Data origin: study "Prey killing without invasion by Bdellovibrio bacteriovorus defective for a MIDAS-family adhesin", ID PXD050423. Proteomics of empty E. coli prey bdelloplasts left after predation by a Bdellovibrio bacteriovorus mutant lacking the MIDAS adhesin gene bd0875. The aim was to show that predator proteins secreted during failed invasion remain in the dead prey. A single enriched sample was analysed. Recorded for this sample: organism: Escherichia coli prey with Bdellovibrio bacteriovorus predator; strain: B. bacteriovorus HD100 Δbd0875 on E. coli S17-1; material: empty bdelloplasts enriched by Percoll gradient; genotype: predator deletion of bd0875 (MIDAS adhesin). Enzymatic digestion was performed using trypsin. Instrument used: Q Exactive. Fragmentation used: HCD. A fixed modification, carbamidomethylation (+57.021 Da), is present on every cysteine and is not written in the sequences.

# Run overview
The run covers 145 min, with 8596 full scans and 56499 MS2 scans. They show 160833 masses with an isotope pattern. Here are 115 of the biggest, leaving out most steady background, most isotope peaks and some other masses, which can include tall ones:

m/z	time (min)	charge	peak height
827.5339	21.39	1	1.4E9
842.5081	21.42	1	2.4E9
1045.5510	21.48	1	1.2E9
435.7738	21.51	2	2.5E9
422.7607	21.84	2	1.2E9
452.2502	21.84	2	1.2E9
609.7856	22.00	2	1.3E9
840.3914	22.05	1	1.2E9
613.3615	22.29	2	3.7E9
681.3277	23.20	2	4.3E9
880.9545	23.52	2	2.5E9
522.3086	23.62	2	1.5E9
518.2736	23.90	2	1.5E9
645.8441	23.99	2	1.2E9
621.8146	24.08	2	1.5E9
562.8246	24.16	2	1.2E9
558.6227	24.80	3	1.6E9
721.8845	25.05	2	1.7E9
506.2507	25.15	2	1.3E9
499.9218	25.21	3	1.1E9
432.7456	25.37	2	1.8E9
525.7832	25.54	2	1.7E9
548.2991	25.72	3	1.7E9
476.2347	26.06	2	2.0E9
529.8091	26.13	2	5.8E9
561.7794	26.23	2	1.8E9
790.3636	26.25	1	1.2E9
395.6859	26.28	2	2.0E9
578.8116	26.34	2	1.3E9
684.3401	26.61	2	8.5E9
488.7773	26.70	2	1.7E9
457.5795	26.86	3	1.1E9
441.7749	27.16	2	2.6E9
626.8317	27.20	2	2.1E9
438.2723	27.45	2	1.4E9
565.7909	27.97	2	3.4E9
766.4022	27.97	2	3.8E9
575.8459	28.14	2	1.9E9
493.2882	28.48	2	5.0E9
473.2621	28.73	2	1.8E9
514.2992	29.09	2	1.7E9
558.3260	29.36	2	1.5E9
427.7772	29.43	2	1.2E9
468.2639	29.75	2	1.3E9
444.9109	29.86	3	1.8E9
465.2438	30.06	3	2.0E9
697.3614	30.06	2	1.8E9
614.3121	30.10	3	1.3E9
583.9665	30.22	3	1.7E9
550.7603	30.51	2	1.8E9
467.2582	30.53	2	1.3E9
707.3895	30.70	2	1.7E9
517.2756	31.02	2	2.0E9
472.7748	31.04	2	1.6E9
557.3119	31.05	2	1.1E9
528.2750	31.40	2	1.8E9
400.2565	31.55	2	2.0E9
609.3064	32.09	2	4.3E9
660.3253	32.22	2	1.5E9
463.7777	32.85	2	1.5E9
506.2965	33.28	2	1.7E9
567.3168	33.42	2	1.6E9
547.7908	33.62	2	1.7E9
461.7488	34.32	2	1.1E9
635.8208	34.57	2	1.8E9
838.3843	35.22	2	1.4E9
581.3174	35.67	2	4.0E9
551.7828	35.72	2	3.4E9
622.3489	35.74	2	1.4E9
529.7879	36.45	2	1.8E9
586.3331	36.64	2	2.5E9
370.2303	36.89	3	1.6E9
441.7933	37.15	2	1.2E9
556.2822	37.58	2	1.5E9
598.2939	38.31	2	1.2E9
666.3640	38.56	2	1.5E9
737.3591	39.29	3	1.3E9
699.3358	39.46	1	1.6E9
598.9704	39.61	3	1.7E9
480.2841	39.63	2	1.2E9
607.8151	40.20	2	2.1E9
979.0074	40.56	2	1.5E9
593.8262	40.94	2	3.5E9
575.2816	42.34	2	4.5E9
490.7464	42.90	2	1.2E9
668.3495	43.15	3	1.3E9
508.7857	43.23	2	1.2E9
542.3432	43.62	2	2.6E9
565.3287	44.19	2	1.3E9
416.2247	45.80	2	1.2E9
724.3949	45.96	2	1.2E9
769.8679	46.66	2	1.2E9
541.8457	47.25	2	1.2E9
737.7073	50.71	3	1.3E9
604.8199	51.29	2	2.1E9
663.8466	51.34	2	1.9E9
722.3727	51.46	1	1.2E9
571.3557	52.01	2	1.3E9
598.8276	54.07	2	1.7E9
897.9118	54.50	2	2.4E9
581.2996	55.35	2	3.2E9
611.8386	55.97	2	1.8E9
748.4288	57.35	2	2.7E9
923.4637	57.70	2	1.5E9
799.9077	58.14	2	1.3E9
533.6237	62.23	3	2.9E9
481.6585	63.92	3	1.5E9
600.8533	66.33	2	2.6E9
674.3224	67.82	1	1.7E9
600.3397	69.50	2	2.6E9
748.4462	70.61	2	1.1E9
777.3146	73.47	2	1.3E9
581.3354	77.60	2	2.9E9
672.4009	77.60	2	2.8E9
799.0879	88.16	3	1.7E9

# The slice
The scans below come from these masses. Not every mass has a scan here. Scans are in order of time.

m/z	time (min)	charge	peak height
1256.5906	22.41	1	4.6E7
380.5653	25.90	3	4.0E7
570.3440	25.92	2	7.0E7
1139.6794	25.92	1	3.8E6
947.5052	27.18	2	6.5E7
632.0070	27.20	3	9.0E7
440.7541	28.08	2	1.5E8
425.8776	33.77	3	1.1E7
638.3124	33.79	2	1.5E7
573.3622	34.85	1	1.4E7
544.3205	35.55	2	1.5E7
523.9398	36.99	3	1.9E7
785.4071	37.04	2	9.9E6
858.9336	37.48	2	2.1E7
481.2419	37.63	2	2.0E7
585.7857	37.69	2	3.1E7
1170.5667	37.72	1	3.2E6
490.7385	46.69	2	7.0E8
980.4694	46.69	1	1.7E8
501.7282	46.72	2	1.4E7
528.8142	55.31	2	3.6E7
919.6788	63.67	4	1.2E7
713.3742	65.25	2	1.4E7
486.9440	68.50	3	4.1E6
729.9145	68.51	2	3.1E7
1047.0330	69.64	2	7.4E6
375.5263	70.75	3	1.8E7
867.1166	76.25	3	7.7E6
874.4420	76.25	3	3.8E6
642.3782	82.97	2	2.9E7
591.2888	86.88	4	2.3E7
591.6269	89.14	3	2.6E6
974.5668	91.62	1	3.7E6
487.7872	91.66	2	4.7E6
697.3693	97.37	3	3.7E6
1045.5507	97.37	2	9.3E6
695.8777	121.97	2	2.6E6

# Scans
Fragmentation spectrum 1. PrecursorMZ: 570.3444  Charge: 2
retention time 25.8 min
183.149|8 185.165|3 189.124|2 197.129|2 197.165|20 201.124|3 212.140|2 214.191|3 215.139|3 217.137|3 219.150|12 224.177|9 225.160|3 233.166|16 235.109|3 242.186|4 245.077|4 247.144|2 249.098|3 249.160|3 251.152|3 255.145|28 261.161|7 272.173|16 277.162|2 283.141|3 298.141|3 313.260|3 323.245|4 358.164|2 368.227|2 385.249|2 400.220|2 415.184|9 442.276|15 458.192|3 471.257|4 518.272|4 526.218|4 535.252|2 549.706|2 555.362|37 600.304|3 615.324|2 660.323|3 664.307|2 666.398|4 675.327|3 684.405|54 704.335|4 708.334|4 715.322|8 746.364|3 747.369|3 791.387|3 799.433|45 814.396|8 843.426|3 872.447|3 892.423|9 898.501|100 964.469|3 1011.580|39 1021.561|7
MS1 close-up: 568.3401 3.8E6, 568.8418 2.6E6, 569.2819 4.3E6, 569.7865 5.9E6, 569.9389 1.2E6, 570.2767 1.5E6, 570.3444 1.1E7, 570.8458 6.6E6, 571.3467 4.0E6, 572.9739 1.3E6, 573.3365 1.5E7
Peak labels: y2 +PR at 272.173; y4 +GL at 442.276; y5 +I at 555.362; y6 +E at 684.405; y7 +D at 799.433; y7(2+) at 400.220; y8 +V at 898.501; y9 +I at 1011.580; b2 +KI at 242.186; y2-17 at 255.145; y3-17 at 368.227; y6-18 at 666.398; b2-18 at 224.177; b2-17 at 225.160; b3-18 at 323.245; a2 at 214.191; a3 at 313.260; internal DE at 245.077; internal DEI at 358.164; internal DEIG at 415.184
Proposed sequence: KIVDEIGLPR - secure, 99%

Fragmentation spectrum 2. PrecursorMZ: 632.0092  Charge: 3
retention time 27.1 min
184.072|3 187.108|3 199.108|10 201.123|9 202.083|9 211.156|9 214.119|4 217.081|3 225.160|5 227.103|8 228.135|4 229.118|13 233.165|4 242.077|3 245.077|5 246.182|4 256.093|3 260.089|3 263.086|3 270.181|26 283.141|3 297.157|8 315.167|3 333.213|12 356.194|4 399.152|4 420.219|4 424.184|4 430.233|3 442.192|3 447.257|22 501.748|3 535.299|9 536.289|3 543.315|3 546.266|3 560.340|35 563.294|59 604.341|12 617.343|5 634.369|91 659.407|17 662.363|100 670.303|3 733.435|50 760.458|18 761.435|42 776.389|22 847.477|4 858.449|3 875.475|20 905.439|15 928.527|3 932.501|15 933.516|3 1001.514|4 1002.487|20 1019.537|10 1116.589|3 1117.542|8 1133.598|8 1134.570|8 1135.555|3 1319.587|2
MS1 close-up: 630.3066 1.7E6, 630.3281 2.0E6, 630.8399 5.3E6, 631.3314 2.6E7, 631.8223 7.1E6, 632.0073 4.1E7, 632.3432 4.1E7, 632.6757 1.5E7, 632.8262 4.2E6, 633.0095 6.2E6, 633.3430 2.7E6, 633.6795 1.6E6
Peak labels: y2 +VK at 246.182; y3 +S at 333.213; y4 +N at 447.257; y5 +L at 560.340; y6 +V at 659.407; y7 +T at 760.458; y9 +GD at 932.501; y11 +NS at 1133.598; b5 at 563.294; b6 +V at 662.363; b7 +V at 761.435; b8 +N at 875.475; b10 +SG at 1019.537; b11 +D at 1134.570; y4-17 at 430.233; y5-17 at 543.315; b5-17 at 546.266; b8-17 at 858.449; b10-18 at 1001.514; b10-17 at 1002.487; b10-17(2+) at 501.748; b11-17 at 1117.542; a5 at 535.299; a6 at 634.369; a7 at 733.435; a8 at 847.477; internal NS-18 at 184.072; internal SV at 187.108; internal TV at 201.123; internal NS at 202.083; internal VN at 214.119; internal DT at 217.081; internal LN at 228.135; internal SGD-18 at 242.077; internal SGD at 260.089; internal LNS-18 at 297.157; internal LNS at 315.167
Proposed sequence: RVYSGVVNSGDTVLNSVK - secure, 99%

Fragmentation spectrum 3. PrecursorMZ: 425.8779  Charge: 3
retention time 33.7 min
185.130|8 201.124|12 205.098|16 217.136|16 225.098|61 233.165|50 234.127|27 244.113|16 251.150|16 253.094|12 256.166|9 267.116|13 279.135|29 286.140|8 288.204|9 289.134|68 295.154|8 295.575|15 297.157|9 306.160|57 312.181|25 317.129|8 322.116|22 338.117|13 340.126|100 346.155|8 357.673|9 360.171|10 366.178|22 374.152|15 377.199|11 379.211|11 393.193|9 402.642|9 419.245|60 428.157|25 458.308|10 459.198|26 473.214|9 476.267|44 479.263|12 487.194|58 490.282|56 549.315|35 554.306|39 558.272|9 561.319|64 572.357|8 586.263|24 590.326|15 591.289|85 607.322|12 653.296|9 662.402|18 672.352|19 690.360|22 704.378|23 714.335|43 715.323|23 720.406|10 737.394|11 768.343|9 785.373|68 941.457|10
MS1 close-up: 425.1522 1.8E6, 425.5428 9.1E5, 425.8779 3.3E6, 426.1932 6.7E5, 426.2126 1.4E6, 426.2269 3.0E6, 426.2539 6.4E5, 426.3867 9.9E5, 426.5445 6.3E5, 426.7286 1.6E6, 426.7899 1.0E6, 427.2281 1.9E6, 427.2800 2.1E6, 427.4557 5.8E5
Peak labels: y2 +MR at 306.160; y3 +L at 419.245; y4 +A at 490.282; y5 +A at 561.319; y6 +E at 690.360; b2 +SH at 225.098; b3 +D at 340.126; b4 +F at 487.194; b5 +V at 586.263; y2-17 at 289.134; y6-18 at 672.352; b3-18 at 322.116; a4 at 459.198; a5 at 558.272; internal AAL at 256.166
Proposed sequence: SHDFVEAALMR - secure, 99%

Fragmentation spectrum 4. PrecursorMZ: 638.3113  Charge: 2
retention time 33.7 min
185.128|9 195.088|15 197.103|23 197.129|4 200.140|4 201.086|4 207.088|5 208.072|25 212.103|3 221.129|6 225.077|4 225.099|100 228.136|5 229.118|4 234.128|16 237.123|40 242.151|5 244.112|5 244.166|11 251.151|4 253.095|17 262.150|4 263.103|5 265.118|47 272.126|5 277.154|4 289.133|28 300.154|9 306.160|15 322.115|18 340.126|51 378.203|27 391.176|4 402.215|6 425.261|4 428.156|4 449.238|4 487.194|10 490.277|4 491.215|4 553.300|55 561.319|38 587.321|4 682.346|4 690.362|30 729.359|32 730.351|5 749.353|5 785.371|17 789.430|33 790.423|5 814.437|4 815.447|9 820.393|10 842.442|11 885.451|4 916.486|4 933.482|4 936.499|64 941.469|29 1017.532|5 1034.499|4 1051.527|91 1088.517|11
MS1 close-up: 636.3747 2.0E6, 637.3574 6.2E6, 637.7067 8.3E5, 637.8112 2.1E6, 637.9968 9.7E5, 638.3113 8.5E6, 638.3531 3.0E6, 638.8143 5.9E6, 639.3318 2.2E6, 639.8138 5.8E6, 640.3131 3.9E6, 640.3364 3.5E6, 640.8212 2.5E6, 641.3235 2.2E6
Same neutral mass as scan 3, in a different charge state and at about the same time. Shared peaks include scan 3's b2, b3, b4, y2, y4, y5 and y6.
Peak labels: y2 +MR at 306.160; y4 +AL at 490.277; y5 +A at 561.319; y6 +E at 690.362; y7 +V at 789.430; y8 +F at 936.499; y9 +D at 1051.527; b2 +SH at 225.099; b3 +D at 340.126; b4 +F at 487.194; y2-17 at 289.133; y3-17 at 402.215; y9-17 at 1034.499; b2-18 at 207.088; b3-18 at 322.115; a2 at 197.103; internal AL at 185.128; internal EA at 201.086; internal VE at 229.118; internal HD at 253.095; internal DF at 263.103; internal EAA at 272.126; internal VEA at 300.154; internal DFVE at 491.215
Proposed sequence: SHDFVEAALMR - secure, 99%

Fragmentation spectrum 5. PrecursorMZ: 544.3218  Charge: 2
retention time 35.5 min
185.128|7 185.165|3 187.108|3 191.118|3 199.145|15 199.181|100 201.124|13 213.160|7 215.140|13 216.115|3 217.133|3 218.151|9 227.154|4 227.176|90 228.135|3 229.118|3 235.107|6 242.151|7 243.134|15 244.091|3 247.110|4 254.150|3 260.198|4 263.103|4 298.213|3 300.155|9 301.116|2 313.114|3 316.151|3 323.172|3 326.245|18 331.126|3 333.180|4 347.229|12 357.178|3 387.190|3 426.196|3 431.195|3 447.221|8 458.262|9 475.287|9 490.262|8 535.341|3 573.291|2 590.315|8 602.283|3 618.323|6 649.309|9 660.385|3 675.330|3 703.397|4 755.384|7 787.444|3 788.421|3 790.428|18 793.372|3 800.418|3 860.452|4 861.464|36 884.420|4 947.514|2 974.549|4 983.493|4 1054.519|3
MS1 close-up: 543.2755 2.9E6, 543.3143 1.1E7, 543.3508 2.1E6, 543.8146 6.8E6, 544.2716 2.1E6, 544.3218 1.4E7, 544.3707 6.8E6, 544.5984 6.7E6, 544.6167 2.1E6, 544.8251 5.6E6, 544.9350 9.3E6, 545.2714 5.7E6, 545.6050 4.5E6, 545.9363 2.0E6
Peak labels: y2 +LK at 260.198; y3 +S at 347.229; y4 +Q at 475.287; y5 +D at 590.315; y6 +L at 703.397; y7 +S at 790.428; y8 +A at 861.464; y9 +L at 974.549; b2 +LL at 227.176; b3 +A at 298.213; y4-17 at 458.262; y5-17 at 573.291; a2 at 199.181; internal LA at 185.128; internal SL at 201.124; internal LD at 229.118; internal DQ at 244.091; internal DQS-18 at 313.114; internal SLD at 316.151; internal DQS at 331.126; internal LDQ at 357.178; internal ASLD at 387.190
Proposed sequence: LLASLDQSLK - secure, 99%

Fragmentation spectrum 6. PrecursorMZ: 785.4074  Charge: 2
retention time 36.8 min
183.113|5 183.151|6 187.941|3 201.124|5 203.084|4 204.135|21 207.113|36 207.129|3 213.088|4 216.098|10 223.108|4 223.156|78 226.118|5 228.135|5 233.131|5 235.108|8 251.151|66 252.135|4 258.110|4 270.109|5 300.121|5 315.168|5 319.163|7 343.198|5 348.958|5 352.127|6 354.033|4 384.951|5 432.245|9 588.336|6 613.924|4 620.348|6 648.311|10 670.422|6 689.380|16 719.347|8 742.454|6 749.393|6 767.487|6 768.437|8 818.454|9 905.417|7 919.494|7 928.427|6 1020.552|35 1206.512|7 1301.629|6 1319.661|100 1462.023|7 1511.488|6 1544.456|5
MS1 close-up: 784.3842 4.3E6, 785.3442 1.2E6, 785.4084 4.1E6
Peak labels: y6 at 620.348; y7 +E at 749.393; y9 +GI at 919.494; y10 +T at 1020.552; y13 +PSD at 1319.661; b2 +HL at 251.151; y13-18 at 1301.629; a2 at 223.156; internal PSD at 300.121
Proposed sequence: HLPSDTGIEVAFAGR - probable, 90%

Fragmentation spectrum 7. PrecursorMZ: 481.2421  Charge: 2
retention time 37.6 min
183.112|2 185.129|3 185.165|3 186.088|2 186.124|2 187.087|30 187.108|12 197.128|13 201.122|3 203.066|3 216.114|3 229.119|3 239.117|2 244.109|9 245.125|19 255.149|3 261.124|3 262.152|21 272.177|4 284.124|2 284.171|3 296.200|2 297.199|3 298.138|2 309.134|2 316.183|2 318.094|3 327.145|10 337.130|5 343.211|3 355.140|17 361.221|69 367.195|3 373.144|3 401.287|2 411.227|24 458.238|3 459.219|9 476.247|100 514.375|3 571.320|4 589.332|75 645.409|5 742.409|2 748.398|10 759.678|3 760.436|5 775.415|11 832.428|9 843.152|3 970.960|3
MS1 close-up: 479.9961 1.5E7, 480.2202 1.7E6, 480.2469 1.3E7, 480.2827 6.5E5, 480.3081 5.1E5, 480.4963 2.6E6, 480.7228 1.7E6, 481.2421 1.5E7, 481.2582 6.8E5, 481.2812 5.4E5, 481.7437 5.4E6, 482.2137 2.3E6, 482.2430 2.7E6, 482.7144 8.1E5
Peak labels: y2 +SR at 262.152; y3 +V at 361.221; y4 +D at 476.247; y5 +L at 589.332; y6 +W at 775.415; y7 +G at 832.428; y2-17 at 245.125; y3-18 at 343.211; y4-18 at 458.238; y4-17 at 459.219; y5-18 at 571.320; b3-18 at 355.140; internal VS at 187.108; internal LD-28 at 201.122; internal GW-28 at 216.114; internal LD at 229.119; internal GW at 244.109
Proposed sequence: EGWLDVSR - secure, 99%

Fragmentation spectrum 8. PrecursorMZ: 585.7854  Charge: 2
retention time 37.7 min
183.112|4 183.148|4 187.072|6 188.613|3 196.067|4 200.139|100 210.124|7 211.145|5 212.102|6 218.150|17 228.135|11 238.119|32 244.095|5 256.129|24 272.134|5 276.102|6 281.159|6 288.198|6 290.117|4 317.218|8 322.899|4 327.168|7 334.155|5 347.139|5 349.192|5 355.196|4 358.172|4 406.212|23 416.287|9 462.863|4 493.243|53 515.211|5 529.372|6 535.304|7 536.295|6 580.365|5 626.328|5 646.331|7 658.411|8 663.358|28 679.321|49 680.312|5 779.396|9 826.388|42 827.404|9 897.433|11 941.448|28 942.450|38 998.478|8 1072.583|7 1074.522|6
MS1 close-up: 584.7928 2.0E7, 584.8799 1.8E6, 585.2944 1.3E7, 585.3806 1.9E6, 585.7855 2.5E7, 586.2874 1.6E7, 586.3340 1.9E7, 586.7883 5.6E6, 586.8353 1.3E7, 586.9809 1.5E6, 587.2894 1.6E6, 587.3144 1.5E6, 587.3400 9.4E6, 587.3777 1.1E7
Peak labels: y2 +AK at 218.150; y3 +M at 349.192; y4 +G at 406.212; y5 +S at 493.243; y6 +W at 679.321; y7 +F at 826.388; y8 +A at 897.433; y9 +T at 998.478; y2-18 at 200.139; y5-18(2+) at 238.119; b3-18 at 256.129; b4-18 at 327.168; internal SGM at 276.102; internal FW at 334.155; internal SGMA at 347.139
Proposed sequence: ATTAFWSGMAK - secure, 99%

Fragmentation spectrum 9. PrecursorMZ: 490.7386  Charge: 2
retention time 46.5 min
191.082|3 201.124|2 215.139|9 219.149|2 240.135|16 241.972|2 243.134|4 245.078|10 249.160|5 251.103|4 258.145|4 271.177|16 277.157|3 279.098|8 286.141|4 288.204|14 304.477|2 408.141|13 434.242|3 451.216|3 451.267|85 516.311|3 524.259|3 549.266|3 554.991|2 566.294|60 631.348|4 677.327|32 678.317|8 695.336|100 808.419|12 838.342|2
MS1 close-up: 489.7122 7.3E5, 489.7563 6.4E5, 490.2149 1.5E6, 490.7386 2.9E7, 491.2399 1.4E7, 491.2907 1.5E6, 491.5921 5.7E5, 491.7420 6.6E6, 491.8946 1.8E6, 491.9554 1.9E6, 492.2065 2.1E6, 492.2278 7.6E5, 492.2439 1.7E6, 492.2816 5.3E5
Peak labels: y2 +IR at 288.204; y3 +Y at 451.267; y4 +D at 566.294; y5 +E at 695.336; y6 +L at 808.419; b3 +DGL at 286.141; y2-17 at 271.177; y3-17 at 434.242; y4-17 at 549.266; y5-18 at 677.327; a3 at 258.145; internal LE-28 at 215.139; internal LE at 243.134; internal ED at 245.078; internal YI-28 at 249.160; internal DY-28 at 251.103; internal YI at 277.157; internal DY at 279.098; internal EDY at 408.141
Proposed sequence: DGLEDYIR - secure, 99%

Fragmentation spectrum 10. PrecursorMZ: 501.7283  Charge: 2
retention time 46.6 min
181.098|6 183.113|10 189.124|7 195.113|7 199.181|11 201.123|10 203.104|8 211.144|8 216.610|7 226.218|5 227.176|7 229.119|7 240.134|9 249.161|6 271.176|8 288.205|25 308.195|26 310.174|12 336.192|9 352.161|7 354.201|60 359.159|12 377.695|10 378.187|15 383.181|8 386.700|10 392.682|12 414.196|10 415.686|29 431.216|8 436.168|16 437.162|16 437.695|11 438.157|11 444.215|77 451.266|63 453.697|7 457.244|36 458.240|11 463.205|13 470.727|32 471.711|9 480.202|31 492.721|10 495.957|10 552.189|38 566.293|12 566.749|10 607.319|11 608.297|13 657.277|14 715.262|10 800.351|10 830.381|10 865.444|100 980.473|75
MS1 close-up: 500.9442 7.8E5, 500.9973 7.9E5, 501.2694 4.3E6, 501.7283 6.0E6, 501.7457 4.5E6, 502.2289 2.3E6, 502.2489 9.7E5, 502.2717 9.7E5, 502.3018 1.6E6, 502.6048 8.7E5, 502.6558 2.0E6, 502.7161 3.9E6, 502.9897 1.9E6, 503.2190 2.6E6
Compared with scan 9, the neutral mass is about 21.98 Da heavier. Shared peaks include that scan's y2, y3 and y4.
Peak labels: y2 +IR at 288.205; y3 +Y at 451.266; y4 +D at 566.293; y7 +GLE at 865.444; b4 at 437.162; b5 +D at 552.189; b6 +Y at 715.262; y2-17 at 271.176; p-18(2+) at 492.721
Proposed sequence: DGLEDYIR, carrying a sodium ion in place of a proton (+21.982 Da) at an undetermined site - probable, 90%

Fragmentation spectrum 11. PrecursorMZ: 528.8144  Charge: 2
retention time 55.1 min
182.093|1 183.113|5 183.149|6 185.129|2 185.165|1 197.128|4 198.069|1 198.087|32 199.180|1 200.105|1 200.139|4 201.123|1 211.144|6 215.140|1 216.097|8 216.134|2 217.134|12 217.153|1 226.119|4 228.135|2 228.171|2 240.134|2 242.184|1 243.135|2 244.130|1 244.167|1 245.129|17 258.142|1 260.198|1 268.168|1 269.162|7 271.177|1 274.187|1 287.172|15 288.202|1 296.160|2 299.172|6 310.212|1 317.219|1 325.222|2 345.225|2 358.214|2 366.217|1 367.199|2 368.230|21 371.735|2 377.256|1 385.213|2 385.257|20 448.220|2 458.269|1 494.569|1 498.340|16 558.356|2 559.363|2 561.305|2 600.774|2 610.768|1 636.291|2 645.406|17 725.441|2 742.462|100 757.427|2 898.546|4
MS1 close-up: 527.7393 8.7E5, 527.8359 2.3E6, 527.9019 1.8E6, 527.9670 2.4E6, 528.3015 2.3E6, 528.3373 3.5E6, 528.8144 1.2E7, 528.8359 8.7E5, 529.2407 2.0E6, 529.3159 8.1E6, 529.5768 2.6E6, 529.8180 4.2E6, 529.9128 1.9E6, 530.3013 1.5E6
Peak labels: y2 +LR at 288.202; y3 +P at 385.257; y4 +I at 498.340; y5 +F at 645.406; y6 +P at 742.462; y6(2+) at 371.735; y8 +GV at 898.546; b3 +ASG at 216.097; y2-17 at 271.177; y3-17 at 368.230; y6-17 at 725.441; b3-18 at 198.087; internal IP-28 at 183.149; internal VP at 197.128; internal IP at 211.144; internal PF-28 at 217.134; internal SGV-18 at 226.119; internal SGV at 244.130; internal PF at 245.129; internal PFI at 358.214
Proposed sequence: ASGVPFIPLR - secure, 99%

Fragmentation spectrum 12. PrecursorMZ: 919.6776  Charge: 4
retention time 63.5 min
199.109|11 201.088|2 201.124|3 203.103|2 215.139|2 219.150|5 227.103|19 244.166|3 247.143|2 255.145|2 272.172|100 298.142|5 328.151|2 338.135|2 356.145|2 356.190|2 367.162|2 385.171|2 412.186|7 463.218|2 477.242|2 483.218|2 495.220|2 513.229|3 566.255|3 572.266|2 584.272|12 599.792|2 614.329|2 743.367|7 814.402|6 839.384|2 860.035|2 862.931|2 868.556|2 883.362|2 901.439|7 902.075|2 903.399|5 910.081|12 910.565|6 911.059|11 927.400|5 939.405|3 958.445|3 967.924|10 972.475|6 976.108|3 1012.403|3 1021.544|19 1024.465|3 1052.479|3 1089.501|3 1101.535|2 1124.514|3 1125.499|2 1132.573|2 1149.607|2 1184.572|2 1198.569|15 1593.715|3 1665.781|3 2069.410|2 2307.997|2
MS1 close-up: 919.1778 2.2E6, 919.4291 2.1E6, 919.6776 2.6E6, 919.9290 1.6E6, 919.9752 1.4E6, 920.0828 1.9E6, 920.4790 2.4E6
Peak labels: y2 +PR at 272.172; y5 +QVD at 614.329; y6 +E at 743.367; y7 +A at 814.402; y8 +S at 901.439; y9 +A at 972.475; y11 +PD at 1184.572; b2 +TP at 199.109; b3 +E at 328.151; b4 +G at 385.171; b5 +Q at 513.229; b6 +A at 584.272; b9 +PEE at 939.405; b10 +I at 1052.479; y2-17 at 255.145; y30-18(2+) at 1665.781; b4-18 at 367.162; b5-18 at 495.220; b6-18 at 566.255; internal EA at 201.088; internal PE at 227.103; internal APE at 298.142; internal PEE-18 at 338.135; internal PEE at 356.145; internal PEGQ at 412.186; internal PEGQA at 483.218
Proposed sequence: TPEGQAPEEIIM[+15.9949]DQHEEIEAVEPDASAEQVDPR - probable, 85%; or TPEGQAPEEIIMDQHEEIEAVEP[+15.9949]DASAEQVDPR - outside chance, 5%

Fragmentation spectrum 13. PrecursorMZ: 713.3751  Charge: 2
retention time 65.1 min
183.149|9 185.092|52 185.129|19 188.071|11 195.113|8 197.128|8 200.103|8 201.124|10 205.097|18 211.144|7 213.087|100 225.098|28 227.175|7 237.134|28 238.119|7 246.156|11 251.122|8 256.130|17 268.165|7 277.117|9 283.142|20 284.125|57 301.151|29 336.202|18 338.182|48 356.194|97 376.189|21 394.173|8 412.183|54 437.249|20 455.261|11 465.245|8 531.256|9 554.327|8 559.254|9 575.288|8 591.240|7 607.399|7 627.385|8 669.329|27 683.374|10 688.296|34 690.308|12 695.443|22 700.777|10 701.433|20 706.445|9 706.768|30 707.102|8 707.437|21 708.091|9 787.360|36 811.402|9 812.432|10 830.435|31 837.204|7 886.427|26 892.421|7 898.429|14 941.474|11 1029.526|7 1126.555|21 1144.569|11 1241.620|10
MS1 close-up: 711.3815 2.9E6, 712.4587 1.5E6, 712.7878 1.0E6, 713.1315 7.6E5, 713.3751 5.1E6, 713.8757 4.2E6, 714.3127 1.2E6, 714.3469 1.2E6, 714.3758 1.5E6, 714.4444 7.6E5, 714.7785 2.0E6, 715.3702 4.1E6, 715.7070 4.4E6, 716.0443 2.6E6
Peak labels: y3 +HSL at 356.194; y4 +V at 455.261; y5 +V at 554.327; y6 +E at 683.374; y7 +F at 830.435; y9 +AQ at 1029.526; y10 +D at 1144.569; y11 +P at 1241.620; b2 +AL at 185.129; y2-18 at 201.124; y3-18 at 338.182; y4-18 at 437.249; y7-18 at 812.432; y8-17 at 941.474; y10-18 at 1126.555; internal PDA at 284.125; internal VVH at 336.202; internal FEV at 376.189; internal PDAQ at 412.183; internal EVVH at 465.245; internal PDAQF at 559.254; internal PDAQFE at 688.296
Proposed sequence: ALPDAQFEVVHSL - secure, 99%

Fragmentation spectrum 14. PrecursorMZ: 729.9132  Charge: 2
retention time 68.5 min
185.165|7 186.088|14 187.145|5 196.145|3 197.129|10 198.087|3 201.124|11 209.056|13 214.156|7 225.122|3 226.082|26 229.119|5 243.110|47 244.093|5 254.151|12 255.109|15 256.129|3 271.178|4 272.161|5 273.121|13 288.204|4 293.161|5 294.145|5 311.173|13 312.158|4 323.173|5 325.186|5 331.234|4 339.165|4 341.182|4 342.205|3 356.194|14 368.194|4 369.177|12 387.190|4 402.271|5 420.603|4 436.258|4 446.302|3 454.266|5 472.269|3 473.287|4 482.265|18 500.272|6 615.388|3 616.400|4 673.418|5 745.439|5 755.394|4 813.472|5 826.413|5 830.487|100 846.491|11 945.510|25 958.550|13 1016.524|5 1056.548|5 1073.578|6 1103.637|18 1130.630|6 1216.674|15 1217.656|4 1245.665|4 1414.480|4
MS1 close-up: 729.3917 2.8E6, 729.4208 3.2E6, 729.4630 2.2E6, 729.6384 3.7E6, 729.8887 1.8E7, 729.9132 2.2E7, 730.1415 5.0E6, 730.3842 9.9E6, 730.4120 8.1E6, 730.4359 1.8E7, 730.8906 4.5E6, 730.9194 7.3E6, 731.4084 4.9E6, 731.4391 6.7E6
Peak labels: y3 +AIK at 331.234; y4 +A at 402.271; y6 +TL at 616.400; y7 +E at 745.439; y8 +T at 846.491; y11 +GSL at 1103.637; b2 +NQ at 243.110; b3 +I at 356.194; b2-17 at 226.082; b3-17 at 339.165
Proposed sequence: NQIGSLTETLAAIK - secure, 99%

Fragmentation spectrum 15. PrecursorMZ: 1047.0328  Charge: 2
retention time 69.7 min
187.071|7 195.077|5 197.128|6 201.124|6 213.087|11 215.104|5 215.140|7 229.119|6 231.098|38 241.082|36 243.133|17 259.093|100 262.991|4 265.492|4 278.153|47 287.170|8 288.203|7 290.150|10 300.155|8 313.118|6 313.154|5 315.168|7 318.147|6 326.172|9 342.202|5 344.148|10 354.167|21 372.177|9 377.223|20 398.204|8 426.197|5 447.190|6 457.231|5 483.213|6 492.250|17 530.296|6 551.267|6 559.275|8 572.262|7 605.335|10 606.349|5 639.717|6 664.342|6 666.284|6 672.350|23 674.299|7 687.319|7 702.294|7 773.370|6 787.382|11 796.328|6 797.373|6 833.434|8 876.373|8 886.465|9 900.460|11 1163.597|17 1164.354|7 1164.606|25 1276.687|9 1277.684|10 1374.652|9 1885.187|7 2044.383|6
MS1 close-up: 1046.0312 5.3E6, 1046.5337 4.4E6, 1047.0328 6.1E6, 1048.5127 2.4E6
Peak labels: y2 +MK at 278.153; y3 +V at 377.223; y4 +D at 492.250; y5 +I at 605.335; y10 at 1163.597; y11 +L at 1276.687; b2 +EE at 259.093; b3 +I at 372.177; b7 at 702.294; b13(2+) at 687.319; b2-18 at 241.082; b3-18 at 354.167; b4-18 at 483.213; b8-18 at 797.373; a2 at 231.098; a7 at 674.299; internal EG at 187.071; internal LS at 201.124; internal DV at 215.104; internal EI-28 at 215.140; internal DI at 229.119; internal EI at 243.133; internal IEG at 300.155; internal GSGI at 315.168; internal DII at 342.202; internal DDI at 344.148; internal DDII at 457.231; y10 isotope at 1164.606; y11 isotope at 1277.684
Proposed sequence: EEIEGSGILSKDDIIDVMK with an M+2 precursor - secure, 99%

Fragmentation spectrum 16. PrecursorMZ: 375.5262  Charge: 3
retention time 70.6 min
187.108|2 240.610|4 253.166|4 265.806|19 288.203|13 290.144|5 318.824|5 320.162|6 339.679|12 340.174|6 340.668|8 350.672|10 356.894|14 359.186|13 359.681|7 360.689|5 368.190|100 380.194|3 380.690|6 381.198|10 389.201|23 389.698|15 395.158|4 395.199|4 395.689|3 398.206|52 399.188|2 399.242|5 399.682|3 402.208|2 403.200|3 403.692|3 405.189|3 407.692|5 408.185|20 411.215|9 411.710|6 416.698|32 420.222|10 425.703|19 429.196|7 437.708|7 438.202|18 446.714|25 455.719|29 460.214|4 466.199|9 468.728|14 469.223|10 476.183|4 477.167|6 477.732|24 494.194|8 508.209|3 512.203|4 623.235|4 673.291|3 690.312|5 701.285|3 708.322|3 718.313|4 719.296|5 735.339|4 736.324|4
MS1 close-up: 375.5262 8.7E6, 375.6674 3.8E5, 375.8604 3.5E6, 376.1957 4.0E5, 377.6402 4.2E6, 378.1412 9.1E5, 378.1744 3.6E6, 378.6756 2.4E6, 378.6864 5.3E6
Peak labels: y2 +IR at 288.203; y6(2+) at 381.198; b6 at 708.322; y3-18 at 399.242; b6-18 at 690.312
Proposed sequence: SYLSQEEIR - favoured, 80%

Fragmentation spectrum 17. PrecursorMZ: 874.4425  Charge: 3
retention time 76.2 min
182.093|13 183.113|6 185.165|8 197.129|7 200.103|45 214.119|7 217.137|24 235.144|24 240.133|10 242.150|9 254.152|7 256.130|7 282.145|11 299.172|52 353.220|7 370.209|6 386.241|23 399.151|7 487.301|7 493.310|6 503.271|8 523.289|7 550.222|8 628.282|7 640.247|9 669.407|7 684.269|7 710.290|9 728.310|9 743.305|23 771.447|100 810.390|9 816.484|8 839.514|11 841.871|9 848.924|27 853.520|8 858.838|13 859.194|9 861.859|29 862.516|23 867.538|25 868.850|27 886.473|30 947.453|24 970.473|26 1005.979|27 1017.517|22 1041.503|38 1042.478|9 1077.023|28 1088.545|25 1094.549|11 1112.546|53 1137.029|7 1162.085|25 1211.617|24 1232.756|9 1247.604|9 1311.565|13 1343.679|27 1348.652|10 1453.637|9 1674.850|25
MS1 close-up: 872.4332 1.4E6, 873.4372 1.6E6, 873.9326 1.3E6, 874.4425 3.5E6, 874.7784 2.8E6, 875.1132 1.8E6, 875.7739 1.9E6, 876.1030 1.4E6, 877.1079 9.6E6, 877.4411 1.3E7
Peak labels: y4 at 487.301; y7 +GQV at 771.447; y8 +D at 886.473; y9 +M at 1017.517; y10 +A at 1088.545; y13 +PSA at 1343.679; y16 +FIA at 1674.850; y19(2+) +GAD[+21.9819] at 970.473; y20(2+) +A at 1005.979; y21(2+) +A at 1041.503; y22(2+) +A at 1077.023; y23(2+) +A at 1112.546; y24(2+) +V at 1162.085; y25(2+) +V at 1211.617; b2 +QA at 200.103; b3 +V at 299.172; b11 at 947.453; b2-18 at 182.093; b3-17 at 282.145; b6-17 at 523.289; internal AAA at 214.119; internal VAA at 242.150; internal APS at 256.130
Proposed sequence: QAVVAAAAGADFIAPSAAMDGQVQAIR + a sodium ion in place of a proton (+21.982 Da) (site open) - probable, 90%

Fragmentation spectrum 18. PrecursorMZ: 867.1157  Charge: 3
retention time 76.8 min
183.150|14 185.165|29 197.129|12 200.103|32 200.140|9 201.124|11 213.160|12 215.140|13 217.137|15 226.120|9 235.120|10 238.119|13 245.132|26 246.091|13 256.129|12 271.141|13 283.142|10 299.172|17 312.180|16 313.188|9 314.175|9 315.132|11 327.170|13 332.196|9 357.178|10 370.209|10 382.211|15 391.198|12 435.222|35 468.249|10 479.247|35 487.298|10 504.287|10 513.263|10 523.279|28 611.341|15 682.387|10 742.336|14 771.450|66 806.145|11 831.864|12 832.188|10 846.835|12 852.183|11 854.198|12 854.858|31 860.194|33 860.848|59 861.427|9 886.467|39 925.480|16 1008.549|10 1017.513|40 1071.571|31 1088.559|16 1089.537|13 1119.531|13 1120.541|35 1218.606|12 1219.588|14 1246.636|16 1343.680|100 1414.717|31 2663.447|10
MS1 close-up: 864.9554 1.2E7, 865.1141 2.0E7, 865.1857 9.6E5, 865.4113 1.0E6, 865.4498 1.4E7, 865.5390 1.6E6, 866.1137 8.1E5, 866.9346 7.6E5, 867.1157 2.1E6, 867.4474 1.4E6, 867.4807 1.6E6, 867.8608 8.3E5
Against scan 17, the neutral mass is about 21.98 Da lighter. Shared peaks include scan 17's b2, b3, y4, y7, y8, y9, y10 and y13. Moved by the same mass: scan 17's b11 to 925.480.
Peak labels: y4 at 487.298; y7 +GQV at 771.450; y8 +D at 886.467; y9 +M at 1017.513; y10 +A at 1088.559; y12 +SA at 1246.636; y13 +P at 1343.680; y14 +A at 1414.717; b2 +QA at 200.103; b3 +V at 299.172; b7 at 611.341; b8 +A at 682.387; b11 +GAD at 925.480; y8-17(2+) at 435.222; b6-17 at 523.279; p-17(3+) at 861.427; internal APS-18 at 238.119; internal APS at 256.129; internal AAAG at 271.141; internal QAI at 313.188; internal AGAD at 315.132; internal APSA at 327.170; internal FIA at 332.196
Proposed sequence: QAVVAAAAGADFIAPSAAMDGQVQAIR - secure, 98%

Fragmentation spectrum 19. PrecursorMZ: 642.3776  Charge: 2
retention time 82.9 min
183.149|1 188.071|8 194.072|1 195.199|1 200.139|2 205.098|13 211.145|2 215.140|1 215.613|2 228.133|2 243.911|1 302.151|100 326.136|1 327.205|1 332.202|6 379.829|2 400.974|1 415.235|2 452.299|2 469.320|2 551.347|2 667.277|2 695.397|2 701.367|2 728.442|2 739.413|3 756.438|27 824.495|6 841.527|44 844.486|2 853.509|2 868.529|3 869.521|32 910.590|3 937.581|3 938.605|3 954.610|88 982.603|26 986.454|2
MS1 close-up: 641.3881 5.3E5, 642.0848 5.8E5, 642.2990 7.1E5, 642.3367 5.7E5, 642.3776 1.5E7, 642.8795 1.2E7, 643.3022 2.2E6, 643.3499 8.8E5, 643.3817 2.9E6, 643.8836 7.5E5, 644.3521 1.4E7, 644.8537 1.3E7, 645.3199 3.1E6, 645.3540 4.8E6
Peak labels: y1 +W at 205.098; y2 +P at 302.151; y3 +L at 415.235; b8 at 756.438; b9 +I at 869.521; b10 +L at 982.603; b8-17 at 739.413; a8 at 728.442; a9 at 841.527; a10 at 954.610; internal LP-28 at 183.149; internal LP at 211.145
Proposed sequence: RALGVTTGILPW - favoured, 75%

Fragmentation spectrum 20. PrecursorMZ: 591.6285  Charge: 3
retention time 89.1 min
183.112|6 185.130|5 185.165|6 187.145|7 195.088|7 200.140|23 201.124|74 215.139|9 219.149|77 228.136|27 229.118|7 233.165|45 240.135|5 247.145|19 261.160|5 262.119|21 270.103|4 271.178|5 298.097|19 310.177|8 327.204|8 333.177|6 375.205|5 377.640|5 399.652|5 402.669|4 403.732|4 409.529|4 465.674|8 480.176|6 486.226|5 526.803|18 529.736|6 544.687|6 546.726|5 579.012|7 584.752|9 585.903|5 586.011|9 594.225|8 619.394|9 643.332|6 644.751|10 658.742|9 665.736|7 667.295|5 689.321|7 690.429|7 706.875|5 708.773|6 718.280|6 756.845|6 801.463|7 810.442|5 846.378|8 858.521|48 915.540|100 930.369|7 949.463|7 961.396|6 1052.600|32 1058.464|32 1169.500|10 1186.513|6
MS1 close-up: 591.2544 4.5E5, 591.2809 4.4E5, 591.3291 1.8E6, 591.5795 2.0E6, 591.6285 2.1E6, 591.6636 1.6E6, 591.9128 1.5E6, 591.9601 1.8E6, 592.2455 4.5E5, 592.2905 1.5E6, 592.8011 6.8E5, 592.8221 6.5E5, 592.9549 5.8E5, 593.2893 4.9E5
Peak labels: y3 +GEK at 333.177; y8 at 961.396; y9 +P at 1058.464; y9(2+) at 529.736; y10 +Q at 1186.513; b2 +LF at 261.160; b3 +N at 375.205; b8 at 949.463; y10-17 at 1169.500; y10-18(2+) at 584.752; a2 at 233.165
Proposed sequence: LFNLVQPDIACFGEK, carrying a sodium ion in place of a proton (+21.982 Da) at an undetermined site - uncertain, 55%

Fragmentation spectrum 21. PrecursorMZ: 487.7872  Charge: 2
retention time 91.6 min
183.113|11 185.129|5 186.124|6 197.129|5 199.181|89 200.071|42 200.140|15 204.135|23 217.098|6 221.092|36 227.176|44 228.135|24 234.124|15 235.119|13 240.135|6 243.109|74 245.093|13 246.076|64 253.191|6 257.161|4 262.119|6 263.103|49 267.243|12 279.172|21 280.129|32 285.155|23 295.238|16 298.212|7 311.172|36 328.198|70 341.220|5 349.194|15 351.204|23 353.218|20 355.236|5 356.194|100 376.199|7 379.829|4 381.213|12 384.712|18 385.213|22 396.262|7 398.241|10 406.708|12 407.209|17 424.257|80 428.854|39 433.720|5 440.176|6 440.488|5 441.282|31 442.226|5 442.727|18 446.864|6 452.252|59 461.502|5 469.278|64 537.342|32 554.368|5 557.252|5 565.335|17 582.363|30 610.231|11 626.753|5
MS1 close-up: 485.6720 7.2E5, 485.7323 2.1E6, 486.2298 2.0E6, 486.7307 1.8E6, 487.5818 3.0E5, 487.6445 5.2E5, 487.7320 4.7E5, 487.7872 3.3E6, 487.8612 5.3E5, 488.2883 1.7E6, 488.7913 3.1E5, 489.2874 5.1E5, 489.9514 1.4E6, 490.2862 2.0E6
Peak labels: y2 +NF at 280.129; b2 +II at 227.176; b3 +A at 298.212; b4 +G at 355.236; b5 +N at 469.278; b6 +I at 582.363; y2-18 at 262.119; y2-17 at 263.103; b5-17 at 452.252; b6-17 at 565.335; a2 at 199.181; a5 at 441.282; a6 at 554.368; internal AGN at 243.109; internal GNI at 285.155; internal NII at 341.220; internal IAGN at 356.194; internal GNII at 398.241
Proposed sequence: IIAGNIINF - secure, 99%

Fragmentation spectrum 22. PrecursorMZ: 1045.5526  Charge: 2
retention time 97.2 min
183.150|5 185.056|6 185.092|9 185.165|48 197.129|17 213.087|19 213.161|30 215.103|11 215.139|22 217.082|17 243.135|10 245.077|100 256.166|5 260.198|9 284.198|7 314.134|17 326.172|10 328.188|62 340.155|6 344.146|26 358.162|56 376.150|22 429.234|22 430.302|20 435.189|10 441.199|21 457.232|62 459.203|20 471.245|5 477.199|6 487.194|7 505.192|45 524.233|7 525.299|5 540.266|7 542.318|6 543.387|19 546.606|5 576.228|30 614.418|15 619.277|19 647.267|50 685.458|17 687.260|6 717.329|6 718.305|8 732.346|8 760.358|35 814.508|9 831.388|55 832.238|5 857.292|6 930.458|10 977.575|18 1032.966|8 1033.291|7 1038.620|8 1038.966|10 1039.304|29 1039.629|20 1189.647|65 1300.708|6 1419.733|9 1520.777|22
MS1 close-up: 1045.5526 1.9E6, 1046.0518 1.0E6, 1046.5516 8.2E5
Peak labels: y2 +LK at 260.198; y4 +AV at 430.302; y5 +L at 543.387; y6 +A at 614.418; y7 +A at 685.458; y8 +E at 814.508; y9 +Y at 977.575; y11 +PD at 1189.647; y13 +TE at 1419.733; y14 +T at 1520.777; b2 +LV at 213.161; b3 +D at 328.188; b4 +E at 457.232; y17-18(2+) at 930.458; a2 at 185.165; a4 at 429.234; internal AAL at 256.166; internal LAV at 284.198; internal VDE at 344.146; internal DEI at 358.162; internal PDY at 376.150; internal YEAA at 435.189; internal EPDY at 505.192; internal PDYEA at 576.228; internal PDYEAA at 647.267
Proposed sequence: LVDEITTEPDYEAALAVLK - secure, 99%

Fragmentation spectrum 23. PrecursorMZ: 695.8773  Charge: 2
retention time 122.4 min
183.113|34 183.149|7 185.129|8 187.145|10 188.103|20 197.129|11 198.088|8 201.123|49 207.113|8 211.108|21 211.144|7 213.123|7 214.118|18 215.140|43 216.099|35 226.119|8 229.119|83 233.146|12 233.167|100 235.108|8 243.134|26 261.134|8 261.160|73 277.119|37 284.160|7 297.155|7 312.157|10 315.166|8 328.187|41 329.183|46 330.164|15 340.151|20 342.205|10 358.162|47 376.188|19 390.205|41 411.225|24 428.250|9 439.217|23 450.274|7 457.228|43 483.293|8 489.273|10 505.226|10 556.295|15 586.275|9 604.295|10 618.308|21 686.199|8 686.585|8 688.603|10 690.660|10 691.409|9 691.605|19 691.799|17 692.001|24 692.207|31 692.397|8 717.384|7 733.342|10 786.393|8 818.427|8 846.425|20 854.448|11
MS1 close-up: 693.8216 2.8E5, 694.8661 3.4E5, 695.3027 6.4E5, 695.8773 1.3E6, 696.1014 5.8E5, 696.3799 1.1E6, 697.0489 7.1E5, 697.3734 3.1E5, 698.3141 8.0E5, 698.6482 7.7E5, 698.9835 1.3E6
Peak labels: y2 +TL at 233.146; b2 +LF at 261.160; b3 +E at 390.205; b4 +V at 489.273; b5 +E at 618.308; b6 +V at 717.384; b7 +E at 846.425; y2-18 at 215.140; y3-18 at 329.183; y3-17 at 330.164; y4-18 at 428.250; a2 at 233.167; a7 at 818.427; internal VNT-18 at 297.155; internal VNT at 315.166; internal VEV at 328.187; internal EVE-18 at 340.151; internal EVE at 358.162; internal FEV at 376.188; internal EVEV at 457.228
Proposed sequence: LFEVEVEVVNTL - secure, 99%

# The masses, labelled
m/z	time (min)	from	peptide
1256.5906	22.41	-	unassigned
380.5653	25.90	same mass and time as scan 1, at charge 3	KIVDEIGLPR
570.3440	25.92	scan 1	KIVDEIGLPR
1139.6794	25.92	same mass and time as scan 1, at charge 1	KIVDEIGLPR
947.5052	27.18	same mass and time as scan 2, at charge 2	RVYSGVVNSGDTVLNSVK
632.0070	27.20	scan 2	RVYSGVVNSGDTVLNSVK
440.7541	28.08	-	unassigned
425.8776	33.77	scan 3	SHDFVEAALMR
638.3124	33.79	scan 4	SHDFVEAALMR
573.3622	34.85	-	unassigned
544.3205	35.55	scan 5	LLASLDQSLK
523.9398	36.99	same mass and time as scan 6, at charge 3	HLPSDTGIEVAFAGR
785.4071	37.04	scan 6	HLPSDTGIEVAFAGR
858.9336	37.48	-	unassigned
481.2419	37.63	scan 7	EGWLDVSR
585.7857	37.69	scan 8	ATTAFWSGMAK
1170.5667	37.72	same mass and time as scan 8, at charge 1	ATTAFWSGMAK
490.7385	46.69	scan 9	DGLEDYIR
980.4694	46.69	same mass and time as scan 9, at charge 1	DGLEDYIR
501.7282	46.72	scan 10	DGLEDYIR and a sodium ion in place of a proton (+21.982 Da), position not fixed by the fragments
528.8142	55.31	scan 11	ASGVPFIPLR
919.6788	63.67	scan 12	TPEGQAPEEIIM[+15.9949]DQHEEIEAVEPDASAEQVDPR (site uncertain)
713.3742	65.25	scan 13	ALPDAQFEVVHSL
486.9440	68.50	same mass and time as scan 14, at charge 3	NQIGSLTETLAAIK
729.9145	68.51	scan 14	NQIGSLTETLAAIK
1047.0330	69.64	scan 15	EEIEGSGILSKDDIIDVMK with an M+2 precursor
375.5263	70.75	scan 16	SYLSQEEIR (uncertain)
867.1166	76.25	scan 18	QAVVAAAAGADFIAPSAAMDGQVQAIR
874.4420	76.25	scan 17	QAVVAAAAGADFIAPSAAMDGQVQAIR, carrying a sodium ion in place of a proton (+21.982 Da) at an undetermined site
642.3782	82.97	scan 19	RALGVTTGILPW (uncertain)
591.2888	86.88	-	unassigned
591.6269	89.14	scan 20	LFNLVQPDIACFGEK and a sodium ion in place of a proton (+21.982 Da), position not fixed by the fragments (uncertain)
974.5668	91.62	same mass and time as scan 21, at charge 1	IIAGNIINF
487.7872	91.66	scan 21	IIAGNIINF
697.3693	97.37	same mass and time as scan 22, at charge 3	LVDEITTEPDYEAALAVLK
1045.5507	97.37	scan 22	LVDEITTEPDYEAALAVLK
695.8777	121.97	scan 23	LFEVEVEVVNTL